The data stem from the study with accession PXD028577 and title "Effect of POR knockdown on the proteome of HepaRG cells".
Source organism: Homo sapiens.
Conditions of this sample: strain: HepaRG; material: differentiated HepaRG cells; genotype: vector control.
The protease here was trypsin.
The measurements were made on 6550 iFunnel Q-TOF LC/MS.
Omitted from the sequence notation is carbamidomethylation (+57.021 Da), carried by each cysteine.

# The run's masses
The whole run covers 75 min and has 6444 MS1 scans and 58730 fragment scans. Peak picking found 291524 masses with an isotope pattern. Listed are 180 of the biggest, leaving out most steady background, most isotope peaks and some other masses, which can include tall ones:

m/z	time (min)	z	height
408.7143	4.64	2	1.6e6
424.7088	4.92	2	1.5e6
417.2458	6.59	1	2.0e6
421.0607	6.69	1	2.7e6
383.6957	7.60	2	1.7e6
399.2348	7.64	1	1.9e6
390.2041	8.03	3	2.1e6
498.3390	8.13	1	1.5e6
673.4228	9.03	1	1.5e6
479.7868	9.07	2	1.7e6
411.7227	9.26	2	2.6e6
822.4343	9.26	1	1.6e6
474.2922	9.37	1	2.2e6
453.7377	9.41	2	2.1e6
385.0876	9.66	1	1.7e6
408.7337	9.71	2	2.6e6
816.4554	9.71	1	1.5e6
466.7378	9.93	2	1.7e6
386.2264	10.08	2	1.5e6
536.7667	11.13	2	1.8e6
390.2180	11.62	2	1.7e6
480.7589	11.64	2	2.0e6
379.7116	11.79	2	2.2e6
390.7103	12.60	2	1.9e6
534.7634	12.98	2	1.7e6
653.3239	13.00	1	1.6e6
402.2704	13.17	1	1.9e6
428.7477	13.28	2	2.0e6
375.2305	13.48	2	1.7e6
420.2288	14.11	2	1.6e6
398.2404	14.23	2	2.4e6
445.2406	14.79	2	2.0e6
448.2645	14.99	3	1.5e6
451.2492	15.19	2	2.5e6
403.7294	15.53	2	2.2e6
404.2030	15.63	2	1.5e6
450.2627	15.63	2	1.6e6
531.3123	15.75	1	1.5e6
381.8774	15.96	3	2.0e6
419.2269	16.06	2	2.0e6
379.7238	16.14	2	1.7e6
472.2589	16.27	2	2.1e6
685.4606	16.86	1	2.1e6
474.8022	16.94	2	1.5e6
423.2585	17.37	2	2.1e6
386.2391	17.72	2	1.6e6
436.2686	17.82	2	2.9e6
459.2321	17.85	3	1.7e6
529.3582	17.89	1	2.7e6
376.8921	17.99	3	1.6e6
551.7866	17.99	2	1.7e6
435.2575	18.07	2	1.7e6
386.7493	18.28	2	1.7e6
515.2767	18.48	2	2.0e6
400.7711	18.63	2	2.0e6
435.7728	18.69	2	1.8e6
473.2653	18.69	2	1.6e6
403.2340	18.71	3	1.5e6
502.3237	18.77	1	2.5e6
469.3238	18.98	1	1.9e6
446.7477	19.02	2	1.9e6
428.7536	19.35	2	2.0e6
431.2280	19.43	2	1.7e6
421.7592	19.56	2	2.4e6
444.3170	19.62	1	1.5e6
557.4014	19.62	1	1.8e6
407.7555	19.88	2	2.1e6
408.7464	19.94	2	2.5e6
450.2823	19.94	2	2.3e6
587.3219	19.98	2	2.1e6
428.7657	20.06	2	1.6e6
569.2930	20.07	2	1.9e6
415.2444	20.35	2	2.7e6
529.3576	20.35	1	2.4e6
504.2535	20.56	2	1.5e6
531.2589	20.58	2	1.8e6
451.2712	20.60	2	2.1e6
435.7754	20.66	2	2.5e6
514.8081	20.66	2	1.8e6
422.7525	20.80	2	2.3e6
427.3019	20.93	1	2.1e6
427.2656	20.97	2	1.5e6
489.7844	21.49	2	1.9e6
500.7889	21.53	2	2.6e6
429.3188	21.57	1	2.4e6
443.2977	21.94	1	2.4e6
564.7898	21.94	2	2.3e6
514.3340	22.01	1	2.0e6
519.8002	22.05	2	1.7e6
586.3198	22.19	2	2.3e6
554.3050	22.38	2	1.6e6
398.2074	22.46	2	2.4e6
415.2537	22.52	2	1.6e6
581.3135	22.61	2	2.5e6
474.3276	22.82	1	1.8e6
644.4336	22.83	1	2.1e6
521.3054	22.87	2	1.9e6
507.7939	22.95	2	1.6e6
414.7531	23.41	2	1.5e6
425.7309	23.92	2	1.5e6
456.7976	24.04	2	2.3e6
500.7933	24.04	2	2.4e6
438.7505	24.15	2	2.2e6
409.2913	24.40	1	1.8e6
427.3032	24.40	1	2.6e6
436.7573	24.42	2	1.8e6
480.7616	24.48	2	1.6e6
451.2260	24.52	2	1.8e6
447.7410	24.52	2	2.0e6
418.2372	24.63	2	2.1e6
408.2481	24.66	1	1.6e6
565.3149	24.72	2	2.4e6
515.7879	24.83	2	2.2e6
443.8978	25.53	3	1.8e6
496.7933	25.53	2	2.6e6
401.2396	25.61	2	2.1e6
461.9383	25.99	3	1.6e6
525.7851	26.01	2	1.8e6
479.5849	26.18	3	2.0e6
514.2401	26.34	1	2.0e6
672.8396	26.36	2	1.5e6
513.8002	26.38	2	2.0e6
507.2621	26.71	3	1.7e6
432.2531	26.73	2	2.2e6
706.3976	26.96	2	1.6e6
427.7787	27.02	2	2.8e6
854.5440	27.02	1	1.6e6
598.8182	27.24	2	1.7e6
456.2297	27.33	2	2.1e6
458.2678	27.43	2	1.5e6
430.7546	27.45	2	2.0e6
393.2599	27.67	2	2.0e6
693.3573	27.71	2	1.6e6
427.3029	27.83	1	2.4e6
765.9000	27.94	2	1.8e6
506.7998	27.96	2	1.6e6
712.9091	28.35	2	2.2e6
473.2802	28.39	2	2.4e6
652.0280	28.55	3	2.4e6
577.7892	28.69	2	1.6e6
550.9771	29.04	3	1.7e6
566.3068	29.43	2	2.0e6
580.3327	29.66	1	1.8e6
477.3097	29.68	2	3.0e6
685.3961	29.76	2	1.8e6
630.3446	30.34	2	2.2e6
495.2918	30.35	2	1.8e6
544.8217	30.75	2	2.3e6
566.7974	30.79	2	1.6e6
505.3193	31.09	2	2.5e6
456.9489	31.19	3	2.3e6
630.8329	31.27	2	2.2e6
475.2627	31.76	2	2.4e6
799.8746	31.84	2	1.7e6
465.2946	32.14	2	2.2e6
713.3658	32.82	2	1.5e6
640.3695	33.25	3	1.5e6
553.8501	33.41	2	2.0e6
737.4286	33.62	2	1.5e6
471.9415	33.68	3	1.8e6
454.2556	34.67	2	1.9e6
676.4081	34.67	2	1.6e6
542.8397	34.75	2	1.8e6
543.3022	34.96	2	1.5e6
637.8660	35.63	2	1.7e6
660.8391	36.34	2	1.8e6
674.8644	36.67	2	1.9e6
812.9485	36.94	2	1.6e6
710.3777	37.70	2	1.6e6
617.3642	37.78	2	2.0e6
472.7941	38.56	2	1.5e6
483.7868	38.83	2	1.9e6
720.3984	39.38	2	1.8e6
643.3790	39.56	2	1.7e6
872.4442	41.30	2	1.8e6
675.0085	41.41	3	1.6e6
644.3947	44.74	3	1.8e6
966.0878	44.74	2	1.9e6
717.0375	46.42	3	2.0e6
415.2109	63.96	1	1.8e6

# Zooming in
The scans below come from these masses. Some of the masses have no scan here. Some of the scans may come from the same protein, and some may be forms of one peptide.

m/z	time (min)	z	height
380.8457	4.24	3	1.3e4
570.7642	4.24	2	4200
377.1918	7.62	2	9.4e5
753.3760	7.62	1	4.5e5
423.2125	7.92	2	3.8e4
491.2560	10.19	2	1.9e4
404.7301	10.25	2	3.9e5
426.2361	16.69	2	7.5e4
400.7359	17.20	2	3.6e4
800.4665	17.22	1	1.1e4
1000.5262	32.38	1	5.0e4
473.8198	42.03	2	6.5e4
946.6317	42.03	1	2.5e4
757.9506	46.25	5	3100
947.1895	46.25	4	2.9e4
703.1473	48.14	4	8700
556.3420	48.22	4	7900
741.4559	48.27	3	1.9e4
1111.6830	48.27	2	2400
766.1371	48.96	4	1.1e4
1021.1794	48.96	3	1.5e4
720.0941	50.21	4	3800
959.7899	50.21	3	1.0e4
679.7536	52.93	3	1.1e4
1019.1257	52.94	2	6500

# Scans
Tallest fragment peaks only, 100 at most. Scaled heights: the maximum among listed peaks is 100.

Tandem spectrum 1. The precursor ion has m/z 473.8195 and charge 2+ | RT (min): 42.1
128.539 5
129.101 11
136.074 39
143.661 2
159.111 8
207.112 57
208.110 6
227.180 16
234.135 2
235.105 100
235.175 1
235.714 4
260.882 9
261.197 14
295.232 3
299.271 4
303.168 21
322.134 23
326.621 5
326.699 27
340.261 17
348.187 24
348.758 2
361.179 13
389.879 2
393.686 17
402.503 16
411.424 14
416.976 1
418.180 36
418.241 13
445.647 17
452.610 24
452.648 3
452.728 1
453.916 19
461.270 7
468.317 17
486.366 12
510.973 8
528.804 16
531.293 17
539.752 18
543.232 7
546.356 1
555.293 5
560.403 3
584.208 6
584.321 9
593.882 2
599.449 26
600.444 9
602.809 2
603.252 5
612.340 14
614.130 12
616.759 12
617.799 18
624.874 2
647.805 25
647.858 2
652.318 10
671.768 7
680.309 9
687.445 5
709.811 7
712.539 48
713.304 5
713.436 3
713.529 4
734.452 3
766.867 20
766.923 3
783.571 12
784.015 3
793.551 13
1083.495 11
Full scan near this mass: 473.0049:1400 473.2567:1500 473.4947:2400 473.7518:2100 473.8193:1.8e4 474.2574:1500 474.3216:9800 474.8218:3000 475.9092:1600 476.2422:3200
Assigned peaks:
486.366  y4
599.449  y5
712.539  y6
783.571  y7
235.105  b2
348.187  b3
461.270  b4
687.445  b6
129.101  y1-H2O
235.175  y4-NH3++
207.112  a2
340.261  LLL internal
136.074  immonium Y
Top hit: YALLLLLK
Est. probability: 99%

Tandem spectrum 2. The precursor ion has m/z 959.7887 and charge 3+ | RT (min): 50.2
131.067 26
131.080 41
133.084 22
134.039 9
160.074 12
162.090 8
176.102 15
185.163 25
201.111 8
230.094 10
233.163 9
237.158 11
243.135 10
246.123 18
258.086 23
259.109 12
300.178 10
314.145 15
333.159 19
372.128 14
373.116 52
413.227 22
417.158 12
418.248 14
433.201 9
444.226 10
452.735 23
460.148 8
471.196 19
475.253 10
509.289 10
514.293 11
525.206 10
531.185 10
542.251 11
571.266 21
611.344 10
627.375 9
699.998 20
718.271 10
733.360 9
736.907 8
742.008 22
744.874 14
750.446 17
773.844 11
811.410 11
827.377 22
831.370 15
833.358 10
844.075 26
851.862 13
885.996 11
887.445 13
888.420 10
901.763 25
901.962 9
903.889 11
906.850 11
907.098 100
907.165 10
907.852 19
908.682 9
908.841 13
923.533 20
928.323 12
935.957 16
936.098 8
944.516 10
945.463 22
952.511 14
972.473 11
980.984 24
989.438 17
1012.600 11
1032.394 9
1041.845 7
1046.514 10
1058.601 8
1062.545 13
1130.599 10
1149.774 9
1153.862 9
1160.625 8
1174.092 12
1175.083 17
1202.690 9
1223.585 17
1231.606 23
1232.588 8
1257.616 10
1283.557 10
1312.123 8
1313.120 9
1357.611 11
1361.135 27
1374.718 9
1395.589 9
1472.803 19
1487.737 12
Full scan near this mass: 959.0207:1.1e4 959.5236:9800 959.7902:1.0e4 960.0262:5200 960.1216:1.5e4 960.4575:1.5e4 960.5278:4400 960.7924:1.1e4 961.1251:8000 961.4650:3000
Assigned peaks:
452.735  y7++
509.289  y8++
1487.737  y12
888.420  y15++
1174.092  y20++
1231.606  y21++
907.098  y23+++
531.185  b5
989.438  b9
413.227  y3-H2O
887.445  y7-NH3
444.226  y7-NH3++
935.957  y16-H2O++
1357.611  b24-NH3++
131.080  a2
Top hit: ASPCDPTFILGCAPCNVICSIIFHK
Est. probability: 90%

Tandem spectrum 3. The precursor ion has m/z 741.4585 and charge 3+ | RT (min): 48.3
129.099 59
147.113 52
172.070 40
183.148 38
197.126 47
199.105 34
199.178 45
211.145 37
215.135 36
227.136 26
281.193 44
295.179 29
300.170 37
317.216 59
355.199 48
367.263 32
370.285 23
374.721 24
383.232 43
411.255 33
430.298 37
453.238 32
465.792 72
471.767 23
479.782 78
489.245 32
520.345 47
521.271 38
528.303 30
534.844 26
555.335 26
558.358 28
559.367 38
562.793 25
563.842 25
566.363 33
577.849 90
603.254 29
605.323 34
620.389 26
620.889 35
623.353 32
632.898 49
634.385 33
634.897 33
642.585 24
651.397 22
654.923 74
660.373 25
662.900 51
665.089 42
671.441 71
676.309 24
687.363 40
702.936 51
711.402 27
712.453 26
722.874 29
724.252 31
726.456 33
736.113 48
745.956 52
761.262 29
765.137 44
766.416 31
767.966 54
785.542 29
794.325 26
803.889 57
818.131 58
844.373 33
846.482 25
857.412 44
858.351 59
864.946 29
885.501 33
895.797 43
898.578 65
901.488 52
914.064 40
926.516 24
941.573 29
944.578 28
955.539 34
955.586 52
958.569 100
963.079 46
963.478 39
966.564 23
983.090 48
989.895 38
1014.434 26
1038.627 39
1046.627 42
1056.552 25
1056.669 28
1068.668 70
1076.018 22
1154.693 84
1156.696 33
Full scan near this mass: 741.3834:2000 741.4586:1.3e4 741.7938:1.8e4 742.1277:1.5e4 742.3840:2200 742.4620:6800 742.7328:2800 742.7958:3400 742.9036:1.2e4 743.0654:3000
Assigned peaks:
147.113  y1
317.216  y3
430.298  y4
558.358  y5
671.441  y6
898.578  y8
955.586  y9
1068.668  y10
534.844  y10++
632.898  y12++
914.064  y18++
374.721  b8++
958.569  b10
479.782  b10++
528.303  b11++
1154.693  b12
577.849  b12++
634.385  b13++
662.900  b14++
1038.627  b21++
281.193  b3-H2O
711.402  b15-NH3++
767.966  b16-NH3++
944.578  b19-H2O++
520.345  PLPVI internal
Top hit: GKLPPGPTPLPVIGNILQIGIK
Est. probability: 99%

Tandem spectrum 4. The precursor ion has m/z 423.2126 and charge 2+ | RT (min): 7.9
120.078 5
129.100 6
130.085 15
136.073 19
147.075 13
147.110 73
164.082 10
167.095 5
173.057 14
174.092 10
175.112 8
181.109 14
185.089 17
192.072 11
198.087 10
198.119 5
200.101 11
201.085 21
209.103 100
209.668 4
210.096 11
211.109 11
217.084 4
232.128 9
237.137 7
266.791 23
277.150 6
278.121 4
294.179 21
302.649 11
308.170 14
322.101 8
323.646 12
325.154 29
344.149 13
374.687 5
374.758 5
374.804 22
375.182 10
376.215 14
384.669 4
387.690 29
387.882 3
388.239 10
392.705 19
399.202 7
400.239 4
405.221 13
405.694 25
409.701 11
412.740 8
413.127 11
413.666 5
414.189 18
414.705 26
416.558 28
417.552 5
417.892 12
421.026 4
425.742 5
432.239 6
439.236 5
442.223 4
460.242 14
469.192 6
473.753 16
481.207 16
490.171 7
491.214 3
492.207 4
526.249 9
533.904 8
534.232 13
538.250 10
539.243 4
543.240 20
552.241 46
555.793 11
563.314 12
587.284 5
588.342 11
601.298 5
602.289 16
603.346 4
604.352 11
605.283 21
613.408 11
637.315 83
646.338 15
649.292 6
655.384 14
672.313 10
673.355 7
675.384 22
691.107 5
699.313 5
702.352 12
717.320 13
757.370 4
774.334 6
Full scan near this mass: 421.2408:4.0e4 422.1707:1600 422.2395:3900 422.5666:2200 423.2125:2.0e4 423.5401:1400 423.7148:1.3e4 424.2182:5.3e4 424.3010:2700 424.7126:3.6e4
Assigned peaks:
147.110  y1
294.179  y2
538.250  y4
637.315  y5
387.690  y6++
209.103  b2
308.170  b3
552.241  b5
699.313  b6
129.100  y1-H2O
130.085  y1-NH3
277.150  y2-NH3
405.221  y3-H2O
534.232  b5-H2O
181.109  a2
414.705  prec-NH3++
491.214  VDEF internal
120.078  immonium F
Top hit: AHVDEFK
Est. probability: 99%

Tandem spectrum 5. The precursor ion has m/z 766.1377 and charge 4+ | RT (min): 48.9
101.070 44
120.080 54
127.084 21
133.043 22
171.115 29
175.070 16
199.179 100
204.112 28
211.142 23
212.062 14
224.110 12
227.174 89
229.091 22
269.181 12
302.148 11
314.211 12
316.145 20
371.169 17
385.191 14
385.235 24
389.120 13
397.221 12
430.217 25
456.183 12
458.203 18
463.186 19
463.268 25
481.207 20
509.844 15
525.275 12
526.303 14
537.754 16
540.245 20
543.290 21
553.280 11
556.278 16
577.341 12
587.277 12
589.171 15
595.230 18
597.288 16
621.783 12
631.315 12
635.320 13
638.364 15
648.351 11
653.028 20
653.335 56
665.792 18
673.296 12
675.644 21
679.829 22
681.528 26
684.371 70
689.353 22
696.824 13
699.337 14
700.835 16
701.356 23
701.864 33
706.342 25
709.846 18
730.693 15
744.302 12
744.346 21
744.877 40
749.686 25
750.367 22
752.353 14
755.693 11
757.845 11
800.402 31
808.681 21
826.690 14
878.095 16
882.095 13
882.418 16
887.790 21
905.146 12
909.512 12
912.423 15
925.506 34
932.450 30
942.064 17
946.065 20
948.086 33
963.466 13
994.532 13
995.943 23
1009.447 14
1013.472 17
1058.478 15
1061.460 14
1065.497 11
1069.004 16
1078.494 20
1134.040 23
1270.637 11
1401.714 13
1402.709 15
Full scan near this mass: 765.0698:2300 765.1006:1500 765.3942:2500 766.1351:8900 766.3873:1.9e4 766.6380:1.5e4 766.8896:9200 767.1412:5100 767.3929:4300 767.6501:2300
Assigned peaks:
556.278  y5
653.335  y6
800.402  y7
963.466  y8
1078.494  y9
1401.714  y12
701.356  y12++
744.877  y13++
932.450  y16++
1069.004  y18++
755.693  y19+++
227.174  b2
314.211  b3
684.371  b6
925.506  b8
635.320  y6-H2O
1061.460  y9-NH3
587.277  y10-H2O++
199.179  a2
302.148  FPG internal
371.169  SPW internal
389.120  CNN internal
397.221  PWI internal
458.203  SSPW internal
638.364  PWIQI internal
101.070  immonium Q
120.080  immonium F
133.043  immonium C(cam)
701.864  y12++ iso1
1402.709  y12 iso1
Top hit: ILSSPWIQICNNFSPIIDYFPGTHNK
Est. probability: 99%

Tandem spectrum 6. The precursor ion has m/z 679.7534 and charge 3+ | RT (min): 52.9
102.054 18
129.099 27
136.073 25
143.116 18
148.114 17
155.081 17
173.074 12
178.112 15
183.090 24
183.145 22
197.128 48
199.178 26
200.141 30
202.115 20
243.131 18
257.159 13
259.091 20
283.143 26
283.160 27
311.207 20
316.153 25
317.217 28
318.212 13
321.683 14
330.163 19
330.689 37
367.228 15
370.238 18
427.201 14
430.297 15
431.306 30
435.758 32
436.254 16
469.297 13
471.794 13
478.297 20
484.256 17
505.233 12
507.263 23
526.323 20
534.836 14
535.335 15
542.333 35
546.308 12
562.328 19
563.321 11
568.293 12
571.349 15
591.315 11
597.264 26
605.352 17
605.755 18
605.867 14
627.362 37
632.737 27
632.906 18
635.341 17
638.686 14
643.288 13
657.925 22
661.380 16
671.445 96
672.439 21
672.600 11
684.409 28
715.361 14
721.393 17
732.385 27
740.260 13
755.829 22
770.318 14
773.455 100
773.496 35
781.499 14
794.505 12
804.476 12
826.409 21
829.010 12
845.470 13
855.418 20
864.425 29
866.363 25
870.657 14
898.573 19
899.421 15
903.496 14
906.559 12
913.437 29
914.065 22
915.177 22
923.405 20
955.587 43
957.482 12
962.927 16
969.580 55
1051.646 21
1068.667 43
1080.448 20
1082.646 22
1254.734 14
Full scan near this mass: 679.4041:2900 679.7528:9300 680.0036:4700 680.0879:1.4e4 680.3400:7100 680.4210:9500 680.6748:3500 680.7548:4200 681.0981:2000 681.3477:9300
Compared with scan 3, the neutral mass is about 185.12 Da lighter. The peaks in common include that scan's y4, y6, y8, y9, y10, y10++, y12++ and y18++. Moved by the same mass: scan 3's b10 to 773.455 (b8 here), b12 to 969.580 (b10 here).
Assigned peaks:
317.217  y3
430.297  y4
671.445  y6
898.573  y8
955.587  y9
478.297  y9++
1068.667  y10
534.836  y10++
632.906  y12++
914.065  y18++
563.321  b6
773.455  b8
969.580  b10
1082.646  b11
1051.646  y10-NH3
526.323  y10-NH3++
535.335  y10++ iso1
Top hit: LPPGPTPLPVIGNILQIGIK
Est. probability: 90%

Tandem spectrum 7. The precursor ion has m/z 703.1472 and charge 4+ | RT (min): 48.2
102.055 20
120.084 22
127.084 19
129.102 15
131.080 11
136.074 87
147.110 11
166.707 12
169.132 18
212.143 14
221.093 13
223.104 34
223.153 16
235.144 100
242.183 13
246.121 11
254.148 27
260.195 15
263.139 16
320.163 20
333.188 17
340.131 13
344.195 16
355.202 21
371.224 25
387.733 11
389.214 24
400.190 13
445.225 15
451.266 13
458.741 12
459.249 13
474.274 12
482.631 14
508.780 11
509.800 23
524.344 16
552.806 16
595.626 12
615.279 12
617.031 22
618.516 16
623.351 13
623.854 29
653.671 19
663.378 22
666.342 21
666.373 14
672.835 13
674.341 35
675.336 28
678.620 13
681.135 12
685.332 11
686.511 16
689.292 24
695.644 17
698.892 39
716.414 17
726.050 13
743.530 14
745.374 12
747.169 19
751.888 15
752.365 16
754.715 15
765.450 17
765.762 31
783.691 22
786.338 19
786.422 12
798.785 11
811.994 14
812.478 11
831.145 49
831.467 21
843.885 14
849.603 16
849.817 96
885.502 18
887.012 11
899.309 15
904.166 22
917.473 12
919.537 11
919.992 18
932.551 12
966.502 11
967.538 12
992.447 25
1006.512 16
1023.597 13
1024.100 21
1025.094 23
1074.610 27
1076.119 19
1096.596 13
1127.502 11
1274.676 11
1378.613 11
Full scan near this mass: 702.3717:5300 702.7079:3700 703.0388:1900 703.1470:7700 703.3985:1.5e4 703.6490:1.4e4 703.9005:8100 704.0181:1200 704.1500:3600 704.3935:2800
Assigned peaks:
147.110  y1
666.342  y6
458.741  y8++
811.994  y15++
885.502  y16++
1023.597  y18++
716.414  y19+++
765.450  y20+++
849.817  y23+++
904.166  y24+++
263.139  b2
320.163  b3
129.102  y1-H2O
1096.596  y10-H2O
235.144  a2
698.892  prec-NH3++++
254.148  GPV internal
344.195  PVF internal
102.055  immonium E
136.074  immonium Y
1024.100  y18++ iso1
Top hit: VYGPVFTLYFGLKPIVVLHGYEAVK
Est. probability: 90%

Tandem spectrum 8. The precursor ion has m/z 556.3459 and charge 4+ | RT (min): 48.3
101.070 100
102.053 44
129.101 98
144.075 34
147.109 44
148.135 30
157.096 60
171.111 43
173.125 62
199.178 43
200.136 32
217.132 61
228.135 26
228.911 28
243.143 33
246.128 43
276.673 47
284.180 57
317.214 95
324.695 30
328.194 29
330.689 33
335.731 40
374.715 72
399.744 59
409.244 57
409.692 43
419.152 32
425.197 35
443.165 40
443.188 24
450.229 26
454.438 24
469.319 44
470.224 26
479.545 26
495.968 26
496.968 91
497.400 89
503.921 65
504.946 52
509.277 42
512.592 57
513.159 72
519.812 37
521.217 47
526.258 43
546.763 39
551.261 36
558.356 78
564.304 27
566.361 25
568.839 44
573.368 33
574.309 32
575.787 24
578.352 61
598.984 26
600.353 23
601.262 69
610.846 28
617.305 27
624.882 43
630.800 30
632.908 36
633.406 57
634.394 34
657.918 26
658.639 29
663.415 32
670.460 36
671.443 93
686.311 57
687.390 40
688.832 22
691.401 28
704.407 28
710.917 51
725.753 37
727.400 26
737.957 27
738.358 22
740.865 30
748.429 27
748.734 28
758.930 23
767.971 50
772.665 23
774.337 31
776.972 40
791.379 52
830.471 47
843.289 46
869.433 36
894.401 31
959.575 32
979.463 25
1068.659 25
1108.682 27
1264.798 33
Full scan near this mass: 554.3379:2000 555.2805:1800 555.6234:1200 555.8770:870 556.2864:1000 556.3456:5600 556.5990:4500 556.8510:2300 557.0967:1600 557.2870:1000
Same neutral mass as scan 3, at another charge and at about the same time. Shared peaks include that scan's b8++, b13++, y1, y3, y5, y6, y10 and y12++.
Assigned peaks:
147.109  y1
317.214  y3
558.356  y5
671.443  y6
1068.659  y10
1264.798  y12
632.908  y12++
737.957  y14++
748.429  b8
374.715  b8++
634.394  b13++
129.101  y1-H2O
519.812  b11-NH3++
568.839  b12-H2O++
710.917  b15-H2O++
101.070  immonium Q
Top hit: GKLPPGPTPLPVIGNILQIGIK
Est. probability: 90%

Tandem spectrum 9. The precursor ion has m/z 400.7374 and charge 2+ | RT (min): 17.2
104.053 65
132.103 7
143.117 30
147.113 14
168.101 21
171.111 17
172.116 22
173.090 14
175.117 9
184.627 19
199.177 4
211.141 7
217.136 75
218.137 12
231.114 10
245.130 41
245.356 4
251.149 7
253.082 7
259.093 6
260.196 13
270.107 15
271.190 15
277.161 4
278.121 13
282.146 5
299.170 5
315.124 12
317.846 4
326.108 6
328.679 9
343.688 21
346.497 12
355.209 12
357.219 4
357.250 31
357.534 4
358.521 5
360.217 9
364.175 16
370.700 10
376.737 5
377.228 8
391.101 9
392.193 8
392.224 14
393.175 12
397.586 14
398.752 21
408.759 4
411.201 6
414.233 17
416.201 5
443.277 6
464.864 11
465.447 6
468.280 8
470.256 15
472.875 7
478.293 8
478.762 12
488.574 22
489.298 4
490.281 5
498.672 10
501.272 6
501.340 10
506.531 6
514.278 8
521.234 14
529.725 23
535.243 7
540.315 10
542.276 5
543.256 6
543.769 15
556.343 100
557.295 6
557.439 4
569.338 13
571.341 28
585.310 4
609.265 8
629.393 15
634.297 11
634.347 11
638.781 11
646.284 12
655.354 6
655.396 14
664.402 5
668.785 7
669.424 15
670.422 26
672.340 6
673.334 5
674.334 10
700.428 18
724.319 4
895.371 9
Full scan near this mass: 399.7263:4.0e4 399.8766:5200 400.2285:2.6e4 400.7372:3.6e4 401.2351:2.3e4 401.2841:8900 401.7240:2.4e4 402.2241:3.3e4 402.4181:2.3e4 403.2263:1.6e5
Assigned peaks:
147.113  y1
260.196  y2
357.250  y3
556.343  y5
669.424  y6
245.130  b2
468.280  y4-NH3
217.136  a2
392.224  prec-NH3++
104.053  immonium M
218.137  a2 iso1
Top hit: MLAQPLK
Est. probability: 95%

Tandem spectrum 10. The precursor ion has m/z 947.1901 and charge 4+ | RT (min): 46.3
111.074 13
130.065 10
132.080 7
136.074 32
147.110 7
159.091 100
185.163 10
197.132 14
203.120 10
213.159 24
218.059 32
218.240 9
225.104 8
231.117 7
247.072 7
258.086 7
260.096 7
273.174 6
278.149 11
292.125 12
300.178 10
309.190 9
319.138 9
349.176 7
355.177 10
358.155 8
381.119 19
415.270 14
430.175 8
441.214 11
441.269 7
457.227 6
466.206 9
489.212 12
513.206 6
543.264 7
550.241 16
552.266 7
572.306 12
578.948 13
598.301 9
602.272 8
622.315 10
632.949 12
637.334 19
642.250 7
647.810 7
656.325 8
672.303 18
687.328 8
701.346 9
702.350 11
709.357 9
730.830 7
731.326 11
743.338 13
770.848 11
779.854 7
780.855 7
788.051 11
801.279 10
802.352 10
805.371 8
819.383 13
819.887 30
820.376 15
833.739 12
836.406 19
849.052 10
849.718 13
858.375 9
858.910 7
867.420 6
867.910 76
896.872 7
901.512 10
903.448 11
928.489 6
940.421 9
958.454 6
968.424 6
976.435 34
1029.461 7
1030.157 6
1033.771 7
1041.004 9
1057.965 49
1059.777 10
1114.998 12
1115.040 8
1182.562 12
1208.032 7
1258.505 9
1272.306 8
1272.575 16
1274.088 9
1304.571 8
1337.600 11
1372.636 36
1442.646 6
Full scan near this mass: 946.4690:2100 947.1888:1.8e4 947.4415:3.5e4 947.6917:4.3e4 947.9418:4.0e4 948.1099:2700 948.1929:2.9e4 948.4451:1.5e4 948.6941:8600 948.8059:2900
Assigned peaks:
147.110  y1
278.149  y2
441.214  y3
637.334  y5
770.848  y12++
819.383  y13++
867.910  y14++
578.948  y14+++
976.435  y16++
1057.965  y17++
743.338  y18+++
805.371  y19+++
213.159  b2
572.306  b5
701.346  b6
1372.636  b12
858.910  y14-H2O++
1442.646  y23-NH3++
867.420  b8-H2O
185.163  a2
381.119  YGC internal
430.175  PSMN internal
672.303  PSMNLE internal
136.074  immonium Y
159.091  immonium W
Top hit: VLMVEEPSMNLEWLYGCPPPYHTFEEPVYMK
Est. probability: 90%

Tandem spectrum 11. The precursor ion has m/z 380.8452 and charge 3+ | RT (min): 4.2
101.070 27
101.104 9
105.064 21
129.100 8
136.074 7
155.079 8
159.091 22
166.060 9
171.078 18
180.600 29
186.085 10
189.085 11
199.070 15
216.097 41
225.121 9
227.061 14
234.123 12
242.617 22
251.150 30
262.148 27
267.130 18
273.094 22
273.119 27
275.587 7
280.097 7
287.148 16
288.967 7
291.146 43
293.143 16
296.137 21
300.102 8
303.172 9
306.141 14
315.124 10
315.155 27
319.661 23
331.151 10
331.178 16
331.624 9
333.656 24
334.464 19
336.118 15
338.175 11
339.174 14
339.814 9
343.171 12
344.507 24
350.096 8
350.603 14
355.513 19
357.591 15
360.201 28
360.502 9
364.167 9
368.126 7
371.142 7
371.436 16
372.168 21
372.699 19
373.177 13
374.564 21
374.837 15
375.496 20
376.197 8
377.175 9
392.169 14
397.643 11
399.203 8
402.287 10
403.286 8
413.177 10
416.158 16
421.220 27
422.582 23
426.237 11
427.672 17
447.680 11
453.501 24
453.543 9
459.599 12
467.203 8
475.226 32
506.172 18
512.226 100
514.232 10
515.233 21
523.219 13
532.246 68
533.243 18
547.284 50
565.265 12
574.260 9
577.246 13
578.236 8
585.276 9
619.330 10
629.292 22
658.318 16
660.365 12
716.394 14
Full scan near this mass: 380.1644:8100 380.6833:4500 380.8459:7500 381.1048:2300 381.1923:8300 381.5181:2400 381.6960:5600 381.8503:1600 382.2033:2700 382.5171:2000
Assigned peaks:
303.172  y2
360.201  y3
180.600  y3++
475.226  y4
532.246  y5
629.292  y6
315.155  y6++
514.232  y9++
251.150  b2
512.226  b4
333.656  b6++
343.171  y3-NH3
296.137  b5-H2O++
374.837  prec-H2O+++
416.158  CTPG internal
101.070  immonium Q
Top hit: LHCTPGDGQR
Est. probability: 99%

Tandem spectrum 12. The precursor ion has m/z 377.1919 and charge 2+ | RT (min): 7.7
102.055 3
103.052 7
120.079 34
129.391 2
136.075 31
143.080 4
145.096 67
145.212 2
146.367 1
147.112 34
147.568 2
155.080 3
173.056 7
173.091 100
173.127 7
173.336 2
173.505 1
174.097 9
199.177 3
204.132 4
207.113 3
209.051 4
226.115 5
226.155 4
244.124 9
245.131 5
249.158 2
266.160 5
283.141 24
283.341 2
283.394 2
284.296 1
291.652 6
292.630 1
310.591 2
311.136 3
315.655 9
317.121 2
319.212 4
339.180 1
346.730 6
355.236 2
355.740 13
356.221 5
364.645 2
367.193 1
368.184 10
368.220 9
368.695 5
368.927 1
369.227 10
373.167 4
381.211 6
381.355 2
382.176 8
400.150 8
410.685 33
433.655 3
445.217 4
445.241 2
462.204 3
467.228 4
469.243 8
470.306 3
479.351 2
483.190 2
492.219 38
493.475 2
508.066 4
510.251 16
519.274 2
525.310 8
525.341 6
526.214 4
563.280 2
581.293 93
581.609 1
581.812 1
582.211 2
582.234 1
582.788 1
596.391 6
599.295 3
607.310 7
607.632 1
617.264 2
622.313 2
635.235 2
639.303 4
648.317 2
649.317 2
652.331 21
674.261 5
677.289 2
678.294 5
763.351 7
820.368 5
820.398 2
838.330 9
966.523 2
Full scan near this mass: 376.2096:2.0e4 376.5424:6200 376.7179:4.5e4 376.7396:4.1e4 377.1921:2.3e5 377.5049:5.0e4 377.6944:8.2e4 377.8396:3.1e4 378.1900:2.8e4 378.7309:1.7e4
Assigned peaks:
147.112  y1
381.211  y3
510.251  y4
581.293  y5
652.331  y6
173.091  b2
244.124  b3
373.167  b4
563.280  y5-H2O
155.080  b2-H2O
226.115  b3-H2O
145.096  a2
368.184  prec-H2O++
143.080  AA internal
102.055  immonium E
120.079  immonium F
Top hit: TAAESFK
Est. probability: 99%

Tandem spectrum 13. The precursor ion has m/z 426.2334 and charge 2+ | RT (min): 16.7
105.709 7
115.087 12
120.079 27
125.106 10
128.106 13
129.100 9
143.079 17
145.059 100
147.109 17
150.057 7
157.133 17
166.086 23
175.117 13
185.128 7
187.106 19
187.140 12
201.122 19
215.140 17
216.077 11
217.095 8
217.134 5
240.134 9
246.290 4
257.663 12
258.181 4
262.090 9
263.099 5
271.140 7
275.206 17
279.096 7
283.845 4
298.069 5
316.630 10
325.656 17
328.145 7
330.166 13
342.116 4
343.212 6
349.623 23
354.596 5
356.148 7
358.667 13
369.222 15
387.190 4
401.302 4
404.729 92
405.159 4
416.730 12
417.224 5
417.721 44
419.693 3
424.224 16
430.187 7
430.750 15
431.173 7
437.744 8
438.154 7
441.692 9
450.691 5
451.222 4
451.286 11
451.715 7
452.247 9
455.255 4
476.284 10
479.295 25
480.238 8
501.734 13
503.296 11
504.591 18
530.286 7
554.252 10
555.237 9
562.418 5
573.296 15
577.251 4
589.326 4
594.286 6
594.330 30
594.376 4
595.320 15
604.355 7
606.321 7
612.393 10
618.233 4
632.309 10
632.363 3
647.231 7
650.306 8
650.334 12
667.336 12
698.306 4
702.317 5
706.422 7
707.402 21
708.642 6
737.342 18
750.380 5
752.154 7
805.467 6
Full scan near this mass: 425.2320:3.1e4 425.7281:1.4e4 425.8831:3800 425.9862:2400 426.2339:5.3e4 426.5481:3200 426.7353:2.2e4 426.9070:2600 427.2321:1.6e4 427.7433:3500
Assigned peaks:
147.109  y1
275.206  y2
479.295  y4
594.330  y5
707.402  y6
145.059  b1
430.187  b4
577.251  b5
129.100  y1-H2O
258.181  y2-NH3
240.134  b2-H2O
417.224  prec-H2O++
417.721  prec-NH3++
120.079  immonium F
Top hit: [+43.0058]-TLDGFKK
Est. probability: 90%

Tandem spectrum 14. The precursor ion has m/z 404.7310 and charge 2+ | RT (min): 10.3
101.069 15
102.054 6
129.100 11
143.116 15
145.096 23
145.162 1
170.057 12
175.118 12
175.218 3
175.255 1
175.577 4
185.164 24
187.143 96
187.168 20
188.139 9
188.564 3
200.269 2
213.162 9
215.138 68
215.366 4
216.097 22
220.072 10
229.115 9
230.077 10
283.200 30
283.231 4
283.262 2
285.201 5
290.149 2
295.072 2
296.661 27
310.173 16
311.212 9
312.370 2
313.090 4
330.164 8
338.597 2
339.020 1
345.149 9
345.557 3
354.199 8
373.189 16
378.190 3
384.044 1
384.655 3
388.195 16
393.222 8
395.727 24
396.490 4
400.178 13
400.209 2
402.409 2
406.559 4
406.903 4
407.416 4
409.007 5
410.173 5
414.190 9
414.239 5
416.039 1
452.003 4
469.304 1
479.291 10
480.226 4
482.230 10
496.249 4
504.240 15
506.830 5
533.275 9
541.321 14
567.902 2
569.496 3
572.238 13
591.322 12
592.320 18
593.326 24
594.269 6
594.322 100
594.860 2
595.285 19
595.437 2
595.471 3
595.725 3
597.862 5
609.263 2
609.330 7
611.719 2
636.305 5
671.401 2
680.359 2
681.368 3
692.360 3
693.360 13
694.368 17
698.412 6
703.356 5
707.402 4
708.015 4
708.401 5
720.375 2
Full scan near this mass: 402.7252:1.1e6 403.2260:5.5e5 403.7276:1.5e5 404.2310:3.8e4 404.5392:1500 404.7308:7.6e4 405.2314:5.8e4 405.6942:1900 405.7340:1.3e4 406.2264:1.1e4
Compared with scan 13, the neutral mass is about 43.00 Da lighter. Recurring here: that scan's y4, y5 and y6.
Assigned peaks:
479.291  y4
594.322  y5
707.402  y6
215.138  b2
330.164  b3
129.100  y1-H2O
187.143  a2
395.727  prec-H2O++
Top hit: TLDGFKK
Est. probability: 60%

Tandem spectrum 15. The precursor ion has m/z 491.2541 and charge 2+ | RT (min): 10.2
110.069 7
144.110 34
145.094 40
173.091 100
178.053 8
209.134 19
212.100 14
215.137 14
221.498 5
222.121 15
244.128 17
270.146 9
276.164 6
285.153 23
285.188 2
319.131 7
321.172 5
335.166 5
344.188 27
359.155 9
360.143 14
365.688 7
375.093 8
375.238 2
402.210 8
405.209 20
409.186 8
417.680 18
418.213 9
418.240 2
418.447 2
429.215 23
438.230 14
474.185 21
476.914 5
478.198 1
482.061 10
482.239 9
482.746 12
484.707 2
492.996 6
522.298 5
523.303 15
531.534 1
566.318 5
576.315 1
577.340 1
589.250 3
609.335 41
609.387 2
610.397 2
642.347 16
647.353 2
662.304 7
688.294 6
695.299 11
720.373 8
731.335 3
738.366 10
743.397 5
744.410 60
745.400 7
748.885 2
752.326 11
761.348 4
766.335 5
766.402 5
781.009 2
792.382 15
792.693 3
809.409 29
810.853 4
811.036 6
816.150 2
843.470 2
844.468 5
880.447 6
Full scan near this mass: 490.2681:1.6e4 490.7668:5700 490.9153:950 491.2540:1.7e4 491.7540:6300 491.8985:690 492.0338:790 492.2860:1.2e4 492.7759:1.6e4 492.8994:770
Against scan 12, the neutral mass is about 228.12 Da heavier. Recurring here: that scan's b2 and b3. Shifted by that mass: scan 12's y3 to 609.335 (y5 here), y4 to 738.366 (y6 here), y5 to 809.409 (y7 here), y6 to 880.447 (y8 here).
Assigned peaks:
522.298  y4
609.335  y5
738.366  y6
809.409  y7
405.209  y7++
880.447  y8
173.091  b2
244.128  b3
792.382  b8
145.094  a2
482.239  prec-H2O++
359.155  AAES internal
Top hit: TAAESFKGK[+43.0058]
Est. probability: 65%
Not ruled out: TAAESFK[+43.0058]GK (prob. 20%)

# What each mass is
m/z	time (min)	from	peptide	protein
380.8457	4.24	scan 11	LHCTPGDGQR	PDE12
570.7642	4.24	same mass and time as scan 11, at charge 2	LHCTPGDGQR	PDE12
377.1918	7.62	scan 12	TAAESFK	P4HB
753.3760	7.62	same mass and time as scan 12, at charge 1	TAAESFK	P4HB
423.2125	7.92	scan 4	AHVDEFK	UGP2
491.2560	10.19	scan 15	TAAESFKGK[+43.0058] (site uncertain)	P4HB
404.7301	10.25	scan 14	TLDGFKK (uncertain)	P4HB, if the peptide is right
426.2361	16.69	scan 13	[+43.0058]-TLDGFKK	P4HB
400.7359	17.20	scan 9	MLAQPLK	SHMT1
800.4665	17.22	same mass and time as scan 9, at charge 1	MLAQPLK	SHMT1
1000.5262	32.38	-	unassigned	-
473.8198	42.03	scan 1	YALLLLLK	CYP2C9 (or a close relative)
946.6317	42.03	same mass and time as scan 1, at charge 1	YALLLLLK	CYP2C9 (or a close relative)
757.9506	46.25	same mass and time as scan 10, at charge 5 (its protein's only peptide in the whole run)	VLMVEEPSMNLEWLYGCPPPYHTFEEPVYMK	MT-CO1 (rests on one peptide)
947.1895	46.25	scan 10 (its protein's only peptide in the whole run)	VLMVEEPSMNLEWLYGCPPPYHTFEEPVYMK	MT-CO1 (rests on one peptide)
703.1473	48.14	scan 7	VYGPVFTLYFGLKPIVVLHGYEAVK	CYP2C9
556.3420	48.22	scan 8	GKLPPGPTPLPVIGNILQIGIK	CYP2C9
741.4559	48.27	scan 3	GKLPPGPTPLPVIGNILQIGIK	CYP2C9
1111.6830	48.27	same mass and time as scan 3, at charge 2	GKLPPGPTPLPVIGNILQIGIK	CYP2C9
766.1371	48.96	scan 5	ILSSPWIQICNNFSPIIDYFPGTHNK	CYP2C9
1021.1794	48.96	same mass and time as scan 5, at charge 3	ILSSPWIQICNNFSPIIDYFPGTHNK	CYP2C9
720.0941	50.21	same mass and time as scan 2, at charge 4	ASPCDPTFILGCAPCNVICSIIFHK	CYP2C9
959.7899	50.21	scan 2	ASPCDPTFILGCAPCNVICSIIFHK	CYP2C9
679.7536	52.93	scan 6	LPPGPTPLPVIGNILQIGIK	CYP2C9
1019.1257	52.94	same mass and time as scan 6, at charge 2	LPPGPTPLPVIGNILQIGIK	CYP2C9

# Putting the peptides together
- Scans 1, 2, 3, 5, 6, 7 and 8: 6 peptides of Cytochrome P450 2C9 (CYP2C9, P11712). These scans cover residues 27-48, 60-84, 161-185, 207-232 and 308-315 of its 490 residues. 1 of the peptides could also come from a close relative.
- Scans 12, 13 and 15: 3 peptides of Protein disulfide-isomerase (P4HB, P07237). These scans cover residues 277-285 and 462-468 of its 508 residues. Scan 14 may belong here too.